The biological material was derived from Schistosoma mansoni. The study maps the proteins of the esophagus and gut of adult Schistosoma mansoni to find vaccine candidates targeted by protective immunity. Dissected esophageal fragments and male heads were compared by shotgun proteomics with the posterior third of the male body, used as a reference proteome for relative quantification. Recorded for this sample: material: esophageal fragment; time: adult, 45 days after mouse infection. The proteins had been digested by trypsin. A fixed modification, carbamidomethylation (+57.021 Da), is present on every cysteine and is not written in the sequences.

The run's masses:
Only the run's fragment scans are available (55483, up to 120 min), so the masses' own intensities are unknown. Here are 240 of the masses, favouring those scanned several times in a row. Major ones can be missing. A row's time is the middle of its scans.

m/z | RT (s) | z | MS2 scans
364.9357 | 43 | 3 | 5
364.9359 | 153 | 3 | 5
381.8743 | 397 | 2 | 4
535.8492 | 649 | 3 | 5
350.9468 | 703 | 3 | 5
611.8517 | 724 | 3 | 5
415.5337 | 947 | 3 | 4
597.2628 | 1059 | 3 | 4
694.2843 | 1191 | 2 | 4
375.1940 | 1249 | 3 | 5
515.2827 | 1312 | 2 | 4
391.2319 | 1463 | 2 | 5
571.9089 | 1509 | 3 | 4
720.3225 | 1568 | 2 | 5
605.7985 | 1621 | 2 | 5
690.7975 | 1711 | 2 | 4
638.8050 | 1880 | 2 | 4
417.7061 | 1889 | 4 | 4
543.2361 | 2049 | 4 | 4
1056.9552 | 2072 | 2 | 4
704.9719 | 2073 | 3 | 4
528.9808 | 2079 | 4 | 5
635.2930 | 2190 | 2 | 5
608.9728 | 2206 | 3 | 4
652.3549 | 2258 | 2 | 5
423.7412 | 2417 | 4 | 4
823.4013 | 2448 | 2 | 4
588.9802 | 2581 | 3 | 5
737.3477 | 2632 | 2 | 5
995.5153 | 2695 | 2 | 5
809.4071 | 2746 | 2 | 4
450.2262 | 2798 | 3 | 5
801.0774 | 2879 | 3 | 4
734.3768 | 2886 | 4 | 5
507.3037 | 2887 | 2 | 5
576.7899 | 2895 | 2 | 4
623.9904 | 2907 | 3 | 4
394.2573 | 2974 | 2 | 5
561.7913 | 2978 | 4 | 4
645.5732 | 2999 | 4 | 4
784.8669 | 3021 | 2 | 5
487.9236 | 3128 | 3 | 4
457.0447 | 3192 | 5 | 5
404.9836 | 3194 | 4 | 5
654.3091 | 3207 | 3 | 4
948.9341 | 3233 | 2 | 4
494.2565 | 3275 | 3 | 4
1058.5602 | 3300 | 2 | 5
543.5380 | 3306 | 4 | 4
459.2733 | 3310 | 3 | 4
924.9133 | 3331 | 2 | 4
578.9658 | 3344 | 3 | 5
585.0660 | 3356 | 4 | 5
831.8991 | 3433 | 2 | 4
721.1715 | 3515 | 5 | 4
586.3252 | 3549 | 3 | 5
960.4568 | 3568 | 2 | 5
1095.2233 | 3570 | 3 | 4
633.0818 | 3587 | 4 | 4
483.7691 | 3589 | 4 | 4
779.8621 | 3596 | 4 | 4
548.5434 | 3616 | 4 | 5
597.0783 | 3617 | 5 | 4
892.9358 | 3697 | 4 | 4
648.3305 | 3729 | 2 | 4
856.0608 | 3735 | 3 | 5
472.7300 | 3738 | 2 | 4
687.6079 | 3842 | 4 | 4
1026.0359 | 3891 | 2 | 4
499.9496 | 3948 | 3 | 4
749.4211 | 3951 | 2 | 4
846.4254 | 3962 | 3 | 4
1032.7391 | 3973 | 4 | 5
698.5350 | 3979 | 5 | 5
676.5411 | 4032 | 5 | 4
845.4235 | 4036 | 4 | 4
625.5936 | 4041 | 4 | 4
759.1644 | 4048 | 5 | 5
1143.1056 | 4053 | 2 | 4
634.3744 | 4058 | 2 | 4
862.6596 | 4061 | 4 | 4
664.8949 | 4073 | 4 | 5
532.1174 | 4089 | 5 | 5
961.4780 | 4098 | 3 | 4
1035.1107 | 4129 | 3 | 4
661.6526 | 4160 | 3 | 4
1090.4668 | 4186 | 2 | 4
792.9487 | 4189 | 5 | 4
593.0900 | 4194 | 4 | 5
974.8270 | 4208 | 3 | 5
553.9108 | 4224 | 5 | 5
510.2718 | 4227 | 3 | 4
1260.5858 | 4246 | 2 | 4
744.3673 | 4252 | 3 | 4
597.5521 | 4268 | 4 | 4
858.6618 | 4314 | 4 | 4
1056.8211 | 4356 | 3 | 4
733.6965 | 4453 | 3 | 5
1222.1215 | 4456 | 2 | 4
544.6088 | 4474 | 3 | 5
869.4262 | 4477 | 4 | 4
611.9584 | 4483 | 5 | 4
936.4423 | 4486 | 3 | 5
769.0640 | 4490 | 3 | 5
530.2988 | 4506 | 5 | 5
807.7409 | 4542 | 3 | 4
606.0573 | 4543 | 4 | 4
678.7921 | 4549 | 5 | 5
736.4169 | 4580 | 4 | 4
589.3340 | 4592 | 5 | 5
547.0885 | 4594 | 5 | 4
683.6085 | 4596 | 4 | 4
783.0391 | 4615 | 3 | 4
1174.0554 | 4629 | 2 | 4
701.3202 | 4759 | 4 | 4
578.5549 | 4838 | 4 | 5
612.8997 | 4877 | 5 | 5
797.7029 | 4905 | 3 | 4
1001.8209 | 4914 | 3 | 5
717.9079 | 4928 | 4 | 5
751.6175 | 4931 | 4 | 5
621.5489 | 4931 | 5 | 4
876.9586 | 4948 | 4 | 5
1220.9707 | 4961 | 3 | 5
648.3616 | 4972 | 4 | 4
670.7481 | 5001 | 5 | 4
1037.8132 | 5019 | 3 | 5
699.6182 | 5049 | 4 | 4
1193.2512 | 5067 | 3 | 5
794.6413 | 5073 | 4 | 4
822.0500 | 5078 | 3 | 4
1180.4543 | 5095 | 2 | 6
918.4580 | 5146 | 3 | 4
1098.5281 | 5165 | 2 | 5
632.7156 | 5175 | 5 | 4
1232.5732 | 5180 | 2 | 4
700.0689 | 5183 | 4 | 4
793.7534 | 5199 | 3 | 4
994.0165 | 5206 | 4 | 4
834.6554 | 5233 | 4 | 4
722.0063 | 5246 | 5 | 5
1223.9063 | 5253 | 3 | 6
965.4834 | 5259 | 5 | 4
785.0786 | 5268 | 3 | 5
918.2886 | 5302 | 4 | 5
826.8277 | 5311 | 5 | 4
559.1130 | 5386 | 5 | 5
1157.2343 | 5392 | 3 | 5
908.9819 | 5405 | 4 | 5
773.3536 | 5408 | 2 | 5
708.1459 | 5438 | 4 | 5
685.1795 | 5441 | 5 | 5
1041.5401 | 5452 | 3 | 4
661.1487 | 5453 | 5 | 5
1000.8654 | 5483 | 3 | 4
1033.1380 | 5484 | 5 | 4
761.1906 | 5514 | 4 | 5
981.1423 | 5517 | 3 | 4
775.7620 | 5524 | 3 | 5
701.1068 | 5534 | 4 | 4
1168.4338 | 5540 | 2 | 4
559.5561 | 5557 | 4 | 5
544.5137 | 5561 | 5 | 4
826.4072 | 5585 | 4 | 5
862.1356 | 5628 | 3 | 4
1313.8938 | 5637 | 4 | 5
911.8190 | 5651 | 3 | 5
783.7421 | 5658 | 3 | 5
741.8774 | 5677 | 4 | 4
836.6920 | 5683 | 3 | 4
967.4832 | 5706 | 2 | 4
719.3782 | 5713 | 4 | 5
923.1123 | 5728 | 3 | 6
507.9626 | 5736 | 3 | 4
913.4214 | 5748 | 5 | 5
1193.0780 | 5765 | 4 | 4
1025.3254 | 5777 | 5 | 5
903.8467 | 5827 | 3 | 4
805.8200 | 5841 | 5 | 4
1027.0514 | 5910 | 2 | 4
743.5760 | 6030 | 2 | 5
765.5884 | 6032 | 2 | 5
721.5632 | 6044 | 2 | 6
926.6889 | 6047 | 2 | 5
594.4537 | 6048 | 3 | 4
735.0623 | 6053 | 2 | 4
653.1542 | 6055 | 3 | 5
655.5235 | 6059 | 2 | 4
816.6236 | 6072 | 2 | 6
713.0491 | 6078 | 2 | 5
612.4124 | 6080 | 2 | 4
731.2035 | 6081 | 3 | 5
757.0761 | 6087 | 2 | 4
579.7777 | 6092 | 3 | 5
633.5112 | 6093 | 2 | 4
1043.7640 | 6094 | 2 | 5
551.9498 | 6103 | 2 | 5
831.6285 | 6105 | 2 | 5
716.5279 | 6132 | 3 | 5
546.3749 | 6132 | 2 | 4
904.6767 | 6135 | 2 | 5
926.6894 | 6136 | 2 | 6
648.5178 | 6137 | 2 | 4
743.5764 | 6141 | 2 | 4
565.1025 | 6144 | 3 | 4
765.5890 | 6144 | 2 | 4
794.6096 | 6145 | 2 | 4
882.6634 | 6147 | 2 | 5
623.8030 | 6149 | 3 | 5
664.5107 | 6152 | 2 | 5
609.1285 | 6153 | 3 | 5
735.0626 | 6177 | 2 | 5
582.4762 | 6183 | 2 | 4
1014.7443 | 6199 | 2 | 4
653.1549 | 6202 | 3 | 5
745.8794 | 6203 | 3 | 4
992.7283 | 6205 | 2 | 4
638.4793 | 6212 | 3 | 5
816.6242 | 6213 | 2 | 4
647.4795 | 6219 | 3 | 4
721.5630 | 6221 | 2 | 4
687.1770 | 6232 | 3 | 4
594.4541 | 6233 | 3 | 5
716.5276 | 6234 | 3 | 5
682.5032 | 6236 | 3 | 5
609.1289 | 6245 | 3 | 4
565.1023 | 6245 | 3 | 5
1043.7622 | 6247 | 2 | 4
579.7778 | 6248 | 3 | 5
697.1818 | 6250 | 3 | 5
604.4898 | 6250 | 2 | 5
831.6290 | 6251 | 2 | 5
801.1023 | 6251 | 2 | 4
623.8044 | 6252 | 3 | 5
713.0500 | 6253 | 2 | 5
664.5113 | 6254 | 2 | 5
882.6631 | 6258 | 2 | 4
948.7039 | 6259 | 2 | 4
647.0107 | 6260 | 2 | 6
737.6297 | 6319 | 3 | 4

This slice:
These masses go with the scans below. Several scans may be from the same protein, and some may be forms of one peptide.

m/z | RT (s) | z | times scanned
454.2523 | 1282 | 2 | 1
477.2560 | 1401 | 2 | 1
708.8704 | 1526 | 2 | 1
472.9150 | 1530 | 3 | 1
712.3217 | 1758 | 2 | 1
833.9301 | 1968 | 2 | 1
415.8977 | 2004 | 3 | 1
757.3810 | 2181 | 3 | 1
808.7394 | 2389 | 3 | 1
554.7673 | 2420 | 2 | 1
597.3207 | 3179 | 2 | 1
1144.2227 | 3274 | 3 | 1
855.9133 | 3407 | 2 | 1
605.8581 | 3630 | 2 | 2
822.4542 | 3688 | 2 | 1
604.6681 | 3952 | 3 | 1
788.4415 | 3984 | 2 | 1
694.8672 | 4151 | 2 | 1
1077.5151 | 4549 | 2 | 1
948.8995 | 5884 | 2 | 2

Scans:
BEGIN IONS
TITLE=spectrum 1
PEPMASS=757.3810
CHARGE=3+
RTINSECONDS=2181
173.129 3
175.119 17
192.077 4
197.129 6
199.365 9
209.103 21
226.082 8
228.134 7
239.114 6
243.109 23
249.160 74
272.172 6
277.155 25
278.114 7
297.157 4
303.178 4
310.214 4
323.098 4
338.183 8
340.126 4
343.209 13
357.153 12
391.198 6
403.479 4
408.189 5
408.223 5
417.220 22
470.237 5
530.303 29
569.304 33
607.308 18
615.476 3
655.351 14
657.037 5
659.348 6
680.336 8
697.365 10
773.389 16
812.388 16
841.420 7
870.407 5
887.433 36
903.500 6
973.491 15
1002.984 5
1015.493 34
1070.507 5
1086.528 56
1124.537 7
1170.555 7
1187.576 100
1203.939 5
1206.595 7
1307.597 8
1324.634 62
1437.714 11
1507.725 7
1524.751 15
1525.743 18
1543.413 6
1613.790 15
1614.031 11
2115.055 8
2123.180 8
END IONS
Matched peaks: 175.119 is y1 +R, 303.178 is y2 +Q, 417.220 is y3 +N, 530.303 is y4 +I, 659.348 is y5 +E, 773.389 is y6 +N, 887.433 is y7 +N, 1015.493 is y8 +Q, 1086.528 is y9 +A, 1187.576 is y10 +T, 1324.634 is y11 +H, 1437.714 is y12 +L, 1524.751 is y13 +S, 277.155 is b2 +LY, 391.198 is b3 +N, 870.407 is y7-17, 1170.555 is y10-17, 1307.597 is y11-17, 1507.725 is y13-17, 1070.507 is y18-17^2+, 249.160 is a2, 228.134 is NI internal, 239.114 is HT internal, 243.109 is NQ internal, 278.114 is YN internal, 338.183 is SLH internal, 357.153 is NQN internal, 470.237 is NQNI internal, 1525.743 is y13 13C
Best hit: LYNQNISLHTAQNNEINQR - 0.99
Source protein: WD repeat-containing protein 47 (A0A3Q0KSQ9)

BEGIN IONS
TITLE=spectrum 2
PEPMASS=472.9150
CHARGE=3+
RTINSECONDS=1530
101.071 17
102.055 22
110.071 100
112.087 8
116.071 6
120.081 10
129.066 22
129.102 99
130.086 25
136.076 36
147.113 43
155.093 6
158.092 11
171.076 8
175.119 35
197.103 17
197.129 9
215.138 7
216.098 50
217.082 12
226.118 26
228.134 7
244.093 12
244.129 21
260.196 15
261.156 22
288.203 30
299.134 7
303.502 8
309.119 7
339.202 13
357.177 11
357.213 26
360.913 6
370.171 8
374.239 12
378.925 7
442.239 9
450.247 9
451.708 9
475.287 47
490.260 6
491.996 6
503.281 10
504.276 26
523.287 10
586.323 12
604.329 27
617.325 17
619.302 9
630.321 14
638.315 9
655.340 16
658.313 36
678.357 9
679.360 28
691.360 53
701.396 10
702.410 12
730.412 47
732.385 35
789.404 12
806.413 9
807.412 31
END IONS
Matched peaks: 147.113 is y1 +K, 260.196 is y2 +L, 475.287 is y4 +SQ, 604.329 is y5 +E, 691.360 is y6 +S, 244.129 is b2 +DK, 357.213 is b3 +L, 655.340 is b6 +PSN, 129.102 is y1-18, 130.086 is y1-17, 586.323 is y5-18, 226.118 is b2-18, 339.202 is b3-18, 523.287 is b5-18, 638.315 is b6-17, 299.134 is PSN internal, 370.171 is PSNA internal, 101.071 is immonium Q, 102.055 is immonium E
Best hit: DKLPSNASESQLK - 0.99
Source protein: Protein FAM136A (G4LVF8)

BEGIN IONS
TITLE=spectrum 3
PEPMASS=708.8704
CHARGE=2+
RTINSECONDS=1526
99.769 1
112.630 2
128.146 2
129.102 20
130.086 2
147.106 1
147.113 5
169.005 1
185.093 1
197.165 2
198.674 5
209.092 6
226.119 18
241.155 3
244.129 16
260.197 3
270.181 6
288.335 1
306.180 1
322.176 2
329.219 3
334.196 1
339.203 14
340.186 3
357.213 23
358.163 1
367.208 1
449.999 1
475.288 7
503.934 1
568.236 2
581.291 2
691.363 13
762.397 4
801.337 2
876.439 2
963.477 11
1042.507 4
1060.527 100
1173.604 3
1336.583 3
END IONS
The same neutral mass as scan 2, in a different charge state and at about the same time. Shared peaks include that scan's b2, b3, y1, y2, y4 and y6.
Matched peaks: 147.113 is y1 +K, 260.197 is y2 +L, 475.288 is y4 +SQ, 691.363 is y6 +SE, 762.397 is y7 +A, 876.439 is y8 +N, 963.477 is y9 +S, 1060.527 is y10 +P, 1173.604 is y11 +L, 244.129 is b2 +DK, 357.213 is b3 +L, 129.102 is y1-18, 130.086 is y1-17, 1042.507 is y10-18, 226.119 is b2-18, 339.203 is b3-18, 340.186 is b3-17, 329.219 is a3, 185.093 is PS internal
Best hit: DKLPSNASESQLK - 0.99
Source protein: Protein FAM136A (G4LVF8)

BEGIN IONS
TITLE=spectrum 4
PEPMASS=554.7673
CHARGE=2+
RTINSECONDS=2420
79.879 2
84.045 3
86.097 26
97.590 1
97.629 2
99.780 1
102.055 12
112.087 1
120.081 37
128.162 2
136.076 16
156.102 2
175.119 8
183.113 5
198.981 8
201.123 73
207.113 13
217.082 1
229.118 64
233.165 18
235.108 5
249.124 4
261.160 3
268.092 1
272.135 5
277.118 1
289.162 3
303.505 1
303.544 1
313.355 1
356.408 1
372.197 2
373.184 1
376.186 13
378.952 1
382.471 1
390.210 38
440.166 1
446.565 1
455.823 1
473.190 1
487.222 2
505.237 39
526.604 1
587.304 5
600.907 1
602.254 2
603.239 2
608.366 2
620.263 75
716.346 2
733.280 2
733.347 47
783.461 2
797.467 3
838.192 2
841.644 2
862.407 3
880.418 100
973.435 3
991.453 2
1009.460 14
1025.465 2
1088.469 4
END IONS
Matched peaks: 175.119 is y1 +R, 289.162 is y2 +N, 390.210 is y3 +T, 505.237 is y4 +D, 620.263 is y5 +D, 733.347 is y6 +L, 880.418 is y7 +F, 1009.460 is y8 +E, 229.118 is b2 +VE, 376.186 is b3 +F, 272.135 is y2-17, 372.197 is y3-18, 373.184 is y3-17, 487.222 is y4-18, 602.254 is y5-18, 603.239 is y5-17, 862.407 is y7-18, 991.453 is y8-18, 201.123 is a2, 217.082 is DT internal, 233.165 is FL-28 internal, 249.124 is EF-28 internal, 261.160 is FL internal, 277.118 is EF internal, 84.045 is immonium E-18, 86.097 is immonium L/I, 102.055 is immonium E, 112.087 is immonium R-17, 120.081 is immonium F
Best hit: VEFLDDTNR - 0.99
Source protein: Small ribosomal subunit protein eS28 (c5016_g1_i1, A0A146MGD5)

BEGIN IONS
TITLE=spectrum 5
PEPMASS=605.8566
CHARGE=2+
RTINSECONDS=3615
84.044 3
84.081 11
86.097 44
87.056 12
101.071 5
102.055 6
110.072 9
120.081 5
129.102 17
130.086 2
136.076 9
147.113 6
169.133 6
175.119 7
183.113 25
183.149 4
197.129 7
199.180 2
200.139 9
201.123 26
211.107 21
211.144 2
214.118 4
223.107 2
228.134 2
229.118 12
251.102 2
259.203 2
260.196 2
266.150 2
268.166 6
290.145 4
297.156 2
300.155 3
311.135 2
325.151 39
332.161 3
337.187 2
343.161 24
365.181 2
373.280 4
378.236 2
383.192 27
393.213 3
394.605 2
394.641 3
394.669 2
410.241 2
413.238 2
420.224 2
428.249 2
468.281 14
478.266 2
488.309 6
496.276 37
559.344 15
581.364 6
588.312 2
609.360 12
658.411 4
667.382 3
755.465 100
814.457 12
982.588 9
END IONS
Matched peaks: 147.113 is y1 +K, 260.196 is y2 +I, 373.280 is y3 +L, 488.309 is y4 +D, 559.344 is y5 +A, 658.411 is y6 +V, 755.465 is y7 +P, 378.236 is y7^2+, 982.588 is y9 +NI, 229.118 is b2 +EV, 343.161 is b3 +N, 129.102 is y1-18, 130.086 is y1-17, 211.107 is b2-18, 325.151 is b3-18, 102.055 is a1, 201.123 is a2, 169.133 is PV-28 internal, 183.149 is IP-28 internal, 197.129 is PV internal, 200.139 is NI-28 internal, 211.144 is IP internal, 214.118 is VN internal, 228.134 is NI internal, 268.166 is PVA internal, 300.155 is ADL internal, 383.192 is PVAD internal, 413.238 is ADLI internal, 496.276 is PVADL internal, 609.360 is PVADLI internal, 84.044 is immonium E-18, 84.081 is immonium K-17, 86.097 is immonium L/I, 87.056 is immonium N
Best hit: EVNIPVADLIK - 0.99
Source protein: Putative transforming acidic coiled-coil containing protein 1/2 (A0A3Q0KF23)

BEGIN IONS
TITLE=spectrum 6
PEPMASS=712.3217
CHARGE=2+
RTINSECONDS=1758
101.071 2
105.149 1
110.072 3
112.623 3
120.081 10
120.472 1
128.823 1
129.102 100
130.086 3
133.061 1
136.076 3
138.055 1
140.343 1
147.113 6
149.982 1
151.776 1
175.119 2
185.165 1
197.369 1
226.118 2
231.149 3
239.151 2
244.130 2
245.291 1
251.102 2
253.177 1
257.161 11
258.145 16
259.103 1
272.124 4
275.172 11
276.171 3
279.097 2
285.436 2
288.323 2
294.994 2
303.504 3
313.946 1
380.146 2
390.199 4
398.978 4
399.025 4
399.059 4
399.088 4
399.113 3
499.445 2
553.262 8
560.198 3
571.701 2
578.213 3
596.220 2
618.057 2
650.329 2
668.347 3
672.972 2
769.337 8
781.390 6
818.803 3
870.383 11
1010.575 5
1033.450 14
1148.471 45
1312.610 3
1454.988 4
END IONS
Matched peaks: 147.113 is y1 +K, 275.172 is y2 +Q, 390.199 is y3 +D, 553.262 is y4 +Y, 769.337 is y6 +SE, 870.383 is y7 +T, 1033.450 is y8 +Y, 1148.471 is y9 +D, 276.171 is b2 +FK, 129.102 is y1-18, 130.086 is y1-17, 257.161 is y2-18, 258.145 is y2-17, 380.146 is DYT internal, 101.071 is immonium Q, 120.081 is immonium F, 136.076 is immonium Y
Best hit: FKDYTSEYDQK - 0.99
Source protein: Prefoldin subunit 4 (A0A5K4F547)

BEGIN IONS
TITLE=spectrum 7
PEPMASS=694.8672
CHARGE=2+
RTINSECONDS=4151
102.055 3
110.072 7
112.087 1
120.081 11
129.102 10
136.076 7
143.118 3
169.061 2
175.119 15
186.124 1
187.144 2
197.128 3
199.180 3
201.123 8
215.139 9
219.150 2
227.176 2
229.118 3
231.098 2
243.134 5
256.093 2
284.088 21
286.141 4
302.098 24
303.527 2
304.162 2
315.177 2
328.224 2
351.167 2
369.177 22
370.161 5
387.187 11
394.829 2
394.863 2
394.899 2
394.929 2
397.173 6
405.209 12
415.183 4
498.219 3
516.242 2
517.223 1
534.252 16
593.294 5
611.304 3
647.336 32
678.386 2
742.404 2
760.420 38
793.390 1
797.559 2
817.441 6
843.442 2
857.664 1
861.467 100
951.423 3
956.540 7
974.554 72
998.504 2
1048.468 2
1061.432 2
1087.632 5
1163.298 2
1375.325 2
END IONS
Matched peaks: 175.119 is y1 +R, 304.162 is y2 +E, 405.209 is y3 +T, 534.252 is y4 +E, 647.336 is y5 +L, 760.420 is y6 +L, 861.467 is y7 +T, 974.554 is y8 +L, 1087.632 is y9 +I, 302.098 is b3 +EGD, 415.183 is b4 +I, 742.404 is b7 +LTL, 516.242 is y4-18, 517.223 is y4-17, 956.540 is y8-18, 169.061 is b2-18, 284.088 is b3-18, 397.173 is b4-18, 611.304 is b6-18, 102.055 is a1, 387.187 is a4, 187.144 is LT-28 internal, 197.128 is LT-18 internal, 199.180 is IL-28 internal, 201.123 is DI-28 internal, 215.139 is LT internal, 227.176 is IL internal, 229.118 is DI internal, 231.098 is ET internal, 243.134 is LE internal, 286.141 is GDI internal, 328.224 is ILT internal, 112.087 is immonium R-17
Best hit: EGDILTLLETER - 0.99
Source protein: Small ribosomal subunit protein eS28 (c5016_g1_i1, A0A146MGD5)

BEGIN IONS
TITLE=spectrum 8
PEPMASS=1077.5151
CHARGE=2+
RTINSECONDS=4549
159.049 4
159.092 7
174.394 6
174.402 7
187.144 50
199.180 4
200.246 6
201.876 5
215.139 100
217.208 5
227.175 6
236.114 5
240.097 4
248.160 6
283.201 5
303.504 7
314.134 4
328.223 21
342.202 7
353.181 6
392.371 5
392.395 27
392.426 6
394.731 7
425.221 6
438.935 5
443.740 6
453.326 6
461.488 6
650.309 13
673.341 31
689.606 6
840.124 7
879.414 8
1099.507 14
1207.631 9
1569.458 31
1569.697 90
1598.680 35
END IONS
Matched peaks: 650.309 is y4, 879.414 is y6 +TQ, 1099.507 is y8 +GY, 1598.680 is y13, 215.139 is b2 +TL, 328.223 is b3 +I, 187.144 is a2, 199.180 is LI-28 internal, 227.175 is LI internal, 314.134 is DPT internal, 342.202 is ILD internal, 159.092 is immonium W
Best hit: TLILDPTDGEGYTQWWMK - 0.90
Source protein: GT23 domain-containing protein (A0A5K4F514)

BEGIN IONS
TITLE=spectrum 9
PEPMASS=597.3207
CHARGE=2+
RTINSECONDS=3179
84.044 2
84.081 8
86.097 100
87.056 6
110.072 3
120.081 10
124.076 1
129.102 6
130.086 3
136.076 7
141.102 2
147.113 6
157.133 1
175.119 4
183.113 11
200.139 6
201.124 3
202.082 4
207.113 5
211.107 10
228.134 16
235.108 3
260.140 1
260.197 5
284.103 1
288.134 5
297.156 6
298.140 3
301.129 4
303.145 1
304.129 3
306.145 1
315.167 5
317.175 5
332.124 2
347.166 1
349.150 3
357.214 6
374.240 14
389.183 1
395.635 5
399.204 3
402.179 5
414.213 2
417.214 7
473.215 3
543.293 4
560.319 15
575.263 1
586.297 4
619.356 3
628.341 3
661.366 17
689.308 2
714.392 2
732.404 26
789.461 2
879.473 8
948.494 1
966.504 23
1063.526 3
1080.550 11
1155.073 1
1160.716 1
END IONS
Matched peaks: 147.113 is y1 +K, 260.197 is y2 +L, 374.240 is y3 +N, 560.319 is y4 +W, 661.366 is y5 +T, 732.404 is y6 +A, 879.473 is y7 +F, 966.504 is y8 +S, 1080.550 is y9 +N, 228.134 is b2 +IN, 315.167 is b3 +S, 129.102 is y1-18, 130.086 is y1-17, 357.214 is y3-17, 543.293 is y4-17, 714.392 is y6-18, 948.494 is y8-18, 1063.526 is y9-17, 211.107 is b2-17, 297.156 is b3-18, 298.140 is b3-17, 200.139 is a2, 202.082 is NS internal, 207.113 is SF-28 internal, 235.108 is SF internal, 260.140 is TW-28 internal, 288.134 is TW internal, 301.129 is WN internal, 306.145 is SFA internal, 349.150 is NSF internal, 402.179 is TWN internal, 414.213 is WNL internal, 473.215 is ATWN internal, 84.081 is immonium K-17, 86.097 is immonium L/I, 87.056 is immonium N, 120.081 is immonium F
Best hit: INSFATWNLK - 0.99
Source protein: Prefoldin subunit 4 (A0A5K4F547)

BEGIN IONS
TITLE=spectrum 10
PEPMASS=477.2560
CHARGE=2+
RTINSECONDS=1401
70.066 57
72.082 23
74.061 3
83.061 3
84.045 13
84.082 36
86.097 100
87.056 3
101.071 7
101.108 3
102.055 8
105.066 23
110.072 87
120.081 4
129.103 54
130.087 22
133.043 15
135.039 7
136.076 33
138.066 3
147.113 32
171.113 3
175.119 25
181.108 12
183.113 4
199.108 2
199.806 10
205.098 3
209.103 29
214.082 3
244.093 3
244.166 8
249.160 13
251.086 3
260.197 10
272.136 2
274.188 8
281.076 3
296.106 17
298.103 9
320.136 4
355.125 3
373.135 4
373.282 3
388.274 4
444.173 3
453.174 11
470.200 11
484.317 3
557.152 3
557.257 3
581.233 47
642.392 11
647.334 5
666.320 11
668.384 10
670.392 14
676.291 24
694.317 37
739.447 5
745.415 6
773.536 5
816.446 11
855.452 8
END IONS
Matched peaks: 147.113 is y1 +K, 260.197 is y2 +L, 373.282 is y3 +L, 745.415 is y6 +EDQ, 816.446 is y7 +A, 209.103 is b2 +HA, 453.174 is b4 +ED, 581.233 is b5 +Q, 694.317 is b6 +L, 129.103 is y1-18, 130.087 is y1-17, 484.317 is y4-17, 320.136 is b3-18, 181.108 is a2, 666.320 is a6, 244.093 is DQ internal, 355.125 is EDQ-18 internal, 373.135 is EDQ internal, 444.173 is AEDQ internal, 84.045 is immonium E-18, 84.082 is immonium K-17, 86.097 is immonium L/I, 101.071 is immonium Q, 101.108 is immonium K, 102.055 is immonium E, 110.072 is immonium H
Best hit: HAEDQLLK - 0.99
Source protein: Putative transforming acidic coiled-coil containing protein 1/2 (A0A3Q0KF23)

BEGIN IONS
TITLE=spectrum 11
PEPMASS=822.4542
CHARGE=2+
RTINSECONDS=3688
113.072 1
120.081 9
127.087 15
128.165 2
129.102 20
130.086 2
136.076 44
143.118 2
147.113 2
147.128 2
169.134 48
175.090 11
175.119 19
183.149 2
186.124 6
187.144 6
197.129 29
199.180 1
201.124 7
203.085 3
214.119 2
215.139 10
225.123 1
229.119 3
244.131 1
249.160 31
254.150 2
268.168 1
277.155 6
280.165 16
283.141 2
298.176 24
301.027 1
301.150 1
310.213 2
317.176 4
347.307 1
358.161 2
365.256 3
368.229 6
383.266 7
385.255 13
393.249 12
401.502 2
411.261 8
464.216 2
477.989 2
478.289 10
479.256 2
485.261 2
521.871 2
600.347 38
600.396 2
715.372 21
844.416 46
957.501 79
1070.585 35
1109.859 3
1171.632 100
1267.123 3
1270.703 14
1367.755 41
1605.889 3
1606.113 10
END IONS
Matched peaks: 175.119 is y1 +R, 385.255 is y3 +PI, 600.347 is y5 +SQ, 715.372 is y6 +D, 844.416 is y7 +E, 957.501 is y8 +L, 479.256 is y8^2+, 1070.585 is y9 +I, 1171.632 is y10 +T, 1270.703 is y11 +V, 1367.755 is y12 +P, 277.155 is b2 +YI, 368.229 is y3-17, 249.160 is a2, 169.134 is PV-28 internal, 187.144 is TI-28 internal, 197.129 is PV internal, 201.124 is VT internal, 215.139 is TI internal, 280.165 is PVT-18 internal, 298.176 is PVT internal, 310.213 is IPV internal, 358.161 is LED internal, 411.261 is IPVT internal, 136.076 is immonium Y
Best hit: YIPVTILEDSQPIR - 0.99
Source protein: WD repeat-containing protein 47 (A0A3Q0KSQ9)

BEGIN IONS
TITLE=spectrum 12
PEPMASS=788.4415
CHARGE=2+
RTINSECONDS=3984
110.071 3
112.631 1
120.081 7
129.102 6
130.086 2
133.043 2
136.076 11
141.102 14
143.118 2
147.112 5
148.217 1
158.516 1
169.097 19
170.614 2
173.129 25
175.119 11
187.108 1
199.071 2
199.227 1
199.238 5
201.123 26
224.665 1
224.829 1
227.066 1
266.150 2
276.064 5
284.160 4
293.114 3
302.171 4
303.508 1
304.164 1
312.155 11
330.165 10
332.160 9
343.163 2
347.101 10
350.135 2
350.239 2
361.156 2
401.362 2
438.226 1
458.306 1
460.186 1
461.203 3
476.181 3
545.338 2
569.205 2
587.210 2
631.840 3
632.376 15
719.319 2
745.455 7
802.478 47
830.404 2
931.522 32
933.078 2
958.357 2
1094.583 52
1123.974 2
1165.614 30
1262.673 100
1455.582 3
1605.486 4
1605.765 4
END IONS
Matched peaks: 175.119 is y1 +R, 458.306 is y4 +GLL, 545.338 is y5 +S, 632.376 is y6 +S, 745.455 is y7 +L, 802.478 is y8 +G, 931.522 is y9 +E, 1094.583 is y10 +Y, 1165.614 is y11 +A, 1262.673 is y12 +P, 631.840 is y12^2+, 201.123 is b2 +SL, 173.129 is a2, 141.102 is PA-28 internal, 169.097 is PA internal, 293.114 is YE internal, 332.160 is PAY internal, 350.135 is YEG internal, 461.203 is PAYE internal, 136.076 is immonium Y
Best hit: SLIPAYEGLSSGLLR - 0.99
Source protein: WD repeat-containing protein 47 (A0A3Q0KSQ9)

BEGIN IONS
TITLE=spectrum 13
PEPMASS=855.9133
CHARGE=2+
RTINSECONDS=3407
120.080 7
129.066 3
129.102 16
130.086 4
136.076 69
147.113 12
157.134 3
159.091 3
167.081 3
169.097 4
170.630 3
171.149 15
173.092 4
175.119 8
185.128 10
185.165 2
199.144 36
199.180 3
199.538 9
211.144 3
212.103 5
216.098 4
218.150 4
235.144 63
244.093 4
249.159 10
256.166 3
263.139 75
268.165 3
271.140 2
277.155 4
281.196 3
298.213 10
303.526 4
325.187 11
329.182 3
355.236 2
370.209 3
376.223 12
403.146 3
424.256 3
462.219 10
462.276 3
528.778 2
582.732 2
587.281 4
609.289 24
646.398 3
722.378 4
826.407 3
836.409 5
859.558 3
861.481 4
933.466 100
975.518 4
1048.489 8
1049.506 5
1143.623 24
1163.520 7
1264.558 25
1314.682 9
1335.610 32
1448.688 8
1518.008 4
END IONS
Matched peaks: 147.113 is y1 +K, 218.150 is y2 +A, 462.219 is y4 +DE, 609.289 is y5 +F, 722.378 is y6 +I, 836.409 is y7 +N, 933.466 is y8 +P, 1048.489 is y9 +D, 1163.520 is y10 +D, 1264.558 is y11 +T, 1335.610 is y12 +A, 1448.688 is y13 +I, 263.139 is b2 +VY, 376.223 is b3 +I, 129.102 is y1-18, 130.086 is y1-17, 329.182 is y3-18, 235.144 is a2, 157.134 is IA-28 internal, 173.092 is AT internal, 185.128 is IA internal, 212.103 is PN internal, 249.159 is YI-28 internal, 277.155 is YI internal, 325.187 is PNI internal, 403.146 is ATDD internal, 587.281 is PNIFD internal, 120.080 is immonium F, 136.076 is immonium Y
Best hit: VYIATDDPNIFDEAK - 0.99
Source protein: GT23 domain-containing protein (A0A5K4F514)
Further peaks fit a co-eluting peptide: VVVVGNPANTNALALMK [z=2] - 199.144 is b2, 298.213 is b3, 462.276 is y4, 646.398 is y6, 861.481 is y8, 1143.623 is y11, 1314.682 is y13

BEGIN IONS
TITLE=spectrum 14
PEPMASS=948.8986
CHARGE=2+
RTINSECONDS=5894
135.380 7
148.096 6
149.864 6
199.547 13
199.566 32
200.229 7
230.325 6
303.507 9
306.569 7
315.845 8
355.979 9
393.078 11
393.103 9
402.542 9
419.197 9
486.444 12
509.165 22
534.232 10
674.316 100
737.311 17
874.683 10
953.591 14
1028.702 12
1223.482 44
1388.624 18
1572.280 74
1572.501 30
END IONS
Matched peaks: -
Best hit: unidentified

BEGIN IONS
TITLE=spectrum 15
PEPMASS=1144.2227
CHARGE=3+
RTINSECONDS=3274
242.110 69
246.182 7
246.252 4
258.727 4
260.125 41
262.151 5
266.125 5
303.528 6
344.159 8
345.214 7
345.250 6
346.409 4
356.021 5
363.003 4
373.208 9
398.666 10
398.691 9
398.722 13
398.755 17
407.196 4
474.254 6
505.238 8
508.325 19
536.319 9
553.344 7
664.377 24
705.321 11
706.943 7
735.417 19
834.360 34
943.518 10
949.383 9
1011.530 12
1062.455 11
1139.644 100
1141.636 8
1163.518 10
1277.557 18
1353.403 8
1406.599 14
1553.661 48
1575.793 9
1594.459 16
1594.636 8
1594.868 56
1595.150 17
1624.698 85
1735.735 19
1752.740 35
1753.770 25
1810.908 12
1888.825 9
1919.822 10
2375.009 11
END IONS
Matched peaks: 246.182 is y2 +VK, 345.250 is y3 +V, 943.518 is y8, 1139.644 is y10 +PV, 1575.793 is y14, 260.125 is b3 +STA, 373.208 is b4 +I, 474.254 is b5 +T, 345.214 is a4, 344.159 is TGGQ internal
Best hit: STAITGGQMQSITEESPHSSFDPVNNEQLVVK - 0.90
Source protein: WD repeat-containing protein 47 (A0A3Q0KSQ9)

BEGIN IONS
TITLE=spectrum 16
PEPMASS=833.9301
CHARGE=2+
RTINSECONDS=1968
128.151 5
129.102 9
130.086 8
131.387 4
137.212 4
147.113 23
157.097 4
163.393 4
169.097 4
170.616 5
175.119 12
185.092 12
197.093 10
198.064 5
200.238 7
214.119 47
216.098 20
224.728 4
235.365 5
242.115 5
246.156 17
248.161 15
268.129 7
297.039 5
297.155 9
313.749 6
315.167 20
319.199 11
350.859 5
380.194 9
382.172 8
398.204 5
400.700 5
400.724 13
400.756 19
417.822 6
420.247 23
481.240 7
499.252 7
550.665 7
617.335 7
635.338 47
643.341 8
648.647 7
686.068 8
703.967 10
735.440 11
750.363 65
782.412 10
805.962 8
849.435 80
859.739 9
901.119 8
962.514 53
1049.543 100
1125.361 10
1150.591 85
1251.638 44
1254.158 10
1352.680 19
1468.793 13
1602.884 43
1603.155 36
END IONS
Matched peaks: 147.113 is y1 +K, 248.161 is y2 +T, 319.199 is y3 +A, 420.247 is y4 +T, 635.338 is y6 +SQ, 750.363 is y7 +D, 849.435 is y8 +V, 962.514 is y9 +L, 1049.543 is y10 +S, 1150.591 is y11 +T, 1251.638 is y12 +T, 1352.680 is y13 +T, 214.119 is b2 +VN, 315.167 is b3 +T, 129.102 is y1-18, 130.086 is y1-17, 617.335 is y6-18, 197.093 is b2-17, 297.155 is b3-18, 398.204 is b4-18, 499.252 is b5-18, 216.098 is NT internal
Best hit: VNTTTTSLVDSQTATK - 0.99
Source protein: Vacuolar protein sorting-associated, putative (C4QPU2)

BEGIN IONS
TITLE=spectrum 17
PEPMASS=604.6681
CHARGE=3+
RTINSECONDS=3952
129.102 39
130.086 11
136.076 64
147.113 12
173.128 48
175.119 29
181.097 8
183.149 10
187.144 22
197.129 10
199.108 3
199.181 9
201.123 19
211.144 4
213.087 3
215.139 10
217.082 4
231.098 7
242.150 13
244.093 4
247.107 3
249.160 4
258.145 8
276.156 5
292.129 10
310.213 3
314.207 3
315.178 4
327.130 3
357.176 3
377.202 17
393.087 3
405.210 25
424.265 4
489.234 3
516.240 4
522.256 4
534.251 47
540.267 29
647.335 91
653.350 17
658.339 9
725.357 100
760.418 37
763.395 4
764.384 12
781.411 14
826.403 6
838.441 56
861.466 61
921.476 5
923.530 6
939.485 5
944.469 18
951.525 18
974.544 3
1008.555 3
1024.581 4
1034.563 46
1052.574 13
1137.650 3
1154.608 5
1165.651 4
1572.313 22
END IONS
Against scan 7, the neutral mass is about 423.26 Da heavier. The peaks in common include scan 7's y1, y3, y4, y5, y6, y7 and y8. Moved by the same mass: scan 7's b3 to 725.357 (b7 here), b4 to 838.441 (b8 here), b7 to 1165.651 (b11 here).
Matched peaks: 175.119 is y1 +R, 405.210 is y3 +TE, 534.251 is y4 +E, 647.335 is y5 +L, 760.418 is y6 +L, 861.466 is y7 +T, 974.544 is y8 +L, 424.265 is b4, 725.357 is b7 +EGD, 838.441 is b8 +I, 951.525 is b9 +L, 1052.574 is b10 +T, 1165.651 is b11 +L, 516.240 is y4-18, 1034.563 is b10-18, 923.530 is a9, 1024.581 is a10, 183.149 is PI-28 internal, 187.144 is LT-28 internal, 197.129 is LT-18 internal, 211.144 is PI internal, 213.087 is ET-18 internal, 215.139 is LT internal, 231.098 is ET internal
Best hit: GPIREGDILTLLETER - 0.99
Source protein: Small ribosomal subunit protein eS28 (c5016_g1_i1, A0A146MGD5)

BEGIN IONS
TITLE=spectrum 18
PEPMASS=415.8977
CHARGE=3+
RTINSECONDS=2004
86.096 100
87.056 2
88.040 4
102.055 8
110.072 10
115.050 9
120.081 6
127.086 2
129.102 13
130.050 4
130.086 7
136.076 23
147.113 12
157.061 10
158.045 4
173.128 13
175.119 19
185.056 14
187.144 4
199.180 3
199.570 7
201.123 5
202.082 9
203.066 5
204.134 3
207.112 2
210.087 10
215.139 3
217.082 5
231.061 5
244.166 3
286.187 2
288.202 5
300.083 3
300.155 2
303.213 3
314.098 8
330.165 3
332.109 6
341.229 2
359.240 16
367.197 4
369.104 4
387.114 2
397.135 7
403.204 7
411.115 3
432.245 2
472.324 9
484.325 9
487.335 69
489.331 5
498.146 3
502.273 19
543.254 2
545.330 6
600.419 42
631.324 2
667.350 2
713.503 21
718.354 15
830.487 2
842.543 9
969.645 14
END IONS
Matched peaks: 147.113 is y1 +K, 303.213 is y2 +R, 487.335 is y4 +AL, 600.419 is y5 +I, 713.503 is y6 +L, 842.543 is y7 +E, 202.082 is b2 +SN, 129.102 is y1-18, 130.086 is y1-17, 286.187 is y2-17, 185.056 is b2-17, 300.083 is b3-17, 387.114 is b4-17, 203.066 is DS internal, 217.082 is SE internal, 314.098 is DSE-18 internal, 330.165 is SEL internal, 332.109 is DSE internal, 341.229 is ALR internal, 86.096 is immonium L/I, 87.056 is immonium N, 88.040 is immonium D, 102.055 is immonium E
Best hit: SNDSELIALRK - 0.99
Source protein: Putative transforming acidic coiled-coil containing protein 1/2 (A0A3Q0KF23)

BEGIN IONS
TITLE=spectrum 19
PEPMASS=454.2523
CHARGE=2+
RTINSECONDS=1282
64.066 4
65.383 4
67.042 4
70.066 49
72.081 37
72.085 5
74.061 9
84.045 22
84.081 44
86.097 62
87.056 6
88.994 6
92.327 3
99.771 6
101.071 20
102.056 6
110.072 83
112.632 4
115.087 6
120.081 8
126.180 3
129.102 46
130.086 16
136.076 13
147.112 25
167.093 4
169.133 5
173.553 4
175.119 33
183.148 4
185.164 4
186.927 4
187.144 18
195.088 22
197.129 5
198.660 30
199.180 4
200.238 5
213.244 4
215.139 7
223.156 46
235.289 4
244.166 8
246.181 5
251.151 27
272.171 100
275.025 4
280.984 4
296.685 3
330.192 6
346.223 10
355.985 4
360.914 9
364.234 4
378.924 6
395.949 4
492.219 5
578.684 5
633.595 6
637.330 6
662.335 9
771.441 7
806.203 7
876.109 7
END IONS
Matched peaks: 147.112 is y1 +K, 246.181 is y2 +V, 195.088 is b2 +HG, 492.219 is b5 +PAE, 662.335 is b7 +IG, 129.102 is y1-18, 130.086 is y1-17, 167.093 is a2, 70.066 is immonium P, 72.081 is immonium V, 84.045 is immonium E-18, 84.081 is immonium K-17, 86.097 is immonium L/I, 102.056 is immonium E, 110.072 is immonium H
Best hit: HGPAEIGVK - 0.35
Source protein: C-type lectin domain-containing protein (A0A5K4FEI4), if the peptide is right

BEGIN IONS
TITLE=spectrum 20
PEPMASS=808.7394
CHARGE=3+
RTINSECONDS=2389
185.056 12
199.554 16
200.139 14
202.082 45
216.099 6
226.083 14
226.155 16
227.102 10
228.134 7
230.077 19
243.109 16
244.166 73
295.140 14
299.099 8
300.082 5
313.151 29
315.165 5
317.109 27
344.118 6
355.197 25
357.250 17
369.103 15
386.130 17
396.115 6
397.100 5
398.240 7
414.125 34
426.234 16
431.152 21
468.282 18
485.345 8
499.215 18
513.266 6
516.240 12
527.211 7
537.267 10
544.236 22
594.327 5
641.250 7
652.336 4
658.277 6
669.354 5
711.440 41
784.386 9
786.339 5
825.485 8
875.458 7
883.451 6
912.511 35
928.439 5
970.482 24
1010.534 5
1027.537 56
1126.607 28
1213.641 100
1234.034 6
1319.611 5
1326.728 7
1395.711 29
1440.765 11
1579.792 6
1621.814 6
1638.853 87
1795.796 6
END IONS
Matched peaks: 244.166 is y2 +PK, 357.250 is y3 +L, 485.345 is y4 +K, 711.440 is y6 +PE, 825.485 is y7 +N, 912.511 is y8 +S, 1027.537 is y9 +D, 1126.607 is y10 +V, 1213.641 is y11 +S, 1326.728 is y12 +L, 1440.765 is y13 +N, 202.082 is b2 +SN, 317.109 is b3 +D, 431.152 is b4 +N, 544.236 is b5 +I, 658.277 is b6 +N, 786.339 is b7 +Q, 226.155 is y2-18, 875.458 is y16-17^2+, 185.056 is b2-17, 299.099 is b3-18, 300.082 is b3-17, 414.125 is b4-17, 527.211 is b5-17, 641.250 is b6-17, 516.240 is a5, 200.139 is NI-28 internal, 216.099 is TN internal, 227.102 is PE internal, 228.134 is NI internal, 230.077 is ND internal, 243.109 is NQ internal, 295.140 is PTN-18 internal, 313.151 is PTN internal, 315.165 is NLS internal, 344.118 is NDN internal, 355.197 is PEK internal, 426.234 is PTNL internal, 468.282 is PEKL internal, 513.266 is PTNLS internal
Best hit: SNDNINQPTNLSVDSNPEKLPK - 0.99
Source protein: Putative transforming acidic coiled-coil containing protein 1/2 (A0A3Q0KF23)

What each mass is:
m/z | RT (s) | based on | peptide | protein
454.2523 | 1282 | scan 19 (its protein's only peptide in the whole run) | HGPAEIGVK (only a guess) | C-type lectin domain-containing protein (A0A5K4FEI4), if the peptide is right (rests on one peptide)
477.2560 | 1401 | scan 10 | HAEDQLLK | Putative transforming acidic coiled-coil containing protein 1/2 (A0A3Q0KF23)
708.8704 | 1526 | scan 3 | DKLPSNASESQLK | Protein FAM136A (G4LVF8)
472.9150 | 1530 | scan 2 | DKLPSNASESQLK | Protein FAM136A (G4LVF8)
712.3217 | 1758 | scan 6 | FKDYTSEYDQK | Prefoldin subunit 4 (A0A5K4F547)
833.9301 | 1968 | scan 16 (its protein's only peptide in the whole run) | VNTTTTSLVDSQTATK | Vacuolar protein sorting-associated, putative (C4QPU2) (rests on one peptide)
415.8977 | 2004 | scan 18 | SNDSELIALRK | Putative transforming acidic coiled-coil containing protein 1/2 (A0A3Q0KF23)
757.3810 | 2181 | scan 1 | LYNQNISLHTAQNNEINQR | WD repeat-containing protein 47 (A0A3Q0KSQ9)
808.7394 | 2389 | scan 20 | SNDNINQPTNLSVDSNPEKLPK | Putative transforming acidic coiled-coil containing protein 1/2 (A0A3Q0KF23)
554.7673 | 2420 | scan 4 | VEFLDDTNR | Small ribosomal subunit protein eS28 (A0A146MGD5)
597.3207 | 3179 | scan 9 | INSFATWNLK | Prefoldin subunit 4 (A0A5K4F547)
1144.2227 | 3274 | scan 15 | STAITGGQMQSITEESPHSSFDPVNNEQLVVK | WD repeat-containing protein 47 (A0A3Q0KSQ9)
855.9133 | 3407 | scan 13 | VYIATDDPNIFDEAK | GT23 domain-containing protein (A0A5K4F514)
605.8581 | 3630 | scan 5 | EVNIPVADLIK | Putative transforming acidic coiled-coil containing protein 1/2 (A0A3Q0KF23)
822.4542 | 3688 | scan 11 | YIPVTILEDSQPIR | WD repeat-containing protein 47 (A0A3Q0KSQ9)
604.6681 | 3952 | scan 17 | GPIREGDILTLLETER | Small ribosomal subunit protein eS28 (A0A146MGD5)
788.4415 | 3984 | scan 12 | SLIPAYEGLSSGLLR | WD repeat-containing protein 47 (A0A3Q0KSQ9)
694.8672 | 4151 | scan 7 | EGDILTLLETER | Small ribosomal subunit protein eS28 (A0A146MGD5)
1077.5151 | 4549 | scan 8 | TLILDPTDGEGYTQWWMK | GT23 domain-containing protein (A0A5K4F514)
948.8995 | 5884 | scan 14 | unlabelled | -

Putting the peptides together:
- Scans 1, 11, 12 and 15: 4 peptides of WD repeat-containing protein 47 (A0A3Q0KSQ9). These scans cover residues 262-280, 395-409, 570-601 and 760-773 of its 1118 residues.
- Scans 4, 7 and 17: 3 peptides of Small ribosomal subunit protein eS28 (c5016_g1_i1, A0A146MGD5). These scans cover residues 31-39 and 47-62 of its 68 residues.
- Scans 5, 10, 18 and 20: 4 peptides of Putative transforming acidic coiled-coil containing protein 1/2 (A0A3Q0KF23). These scans cover residues 52-73, 251-261, 297-307 and 371-378 of its 440 residues.
- Scans 6 and 9: 2 peptides of Prefoldin subunit 4 (A0A5K4F547). These scans cover residues 15-35 of its 122 residues.
- Scans 8 and 13: 2 peptides of GT23 domain-containing protein (A0A5K4F514). These scans cover residues 234-251 and 423-437 of its 599 residues.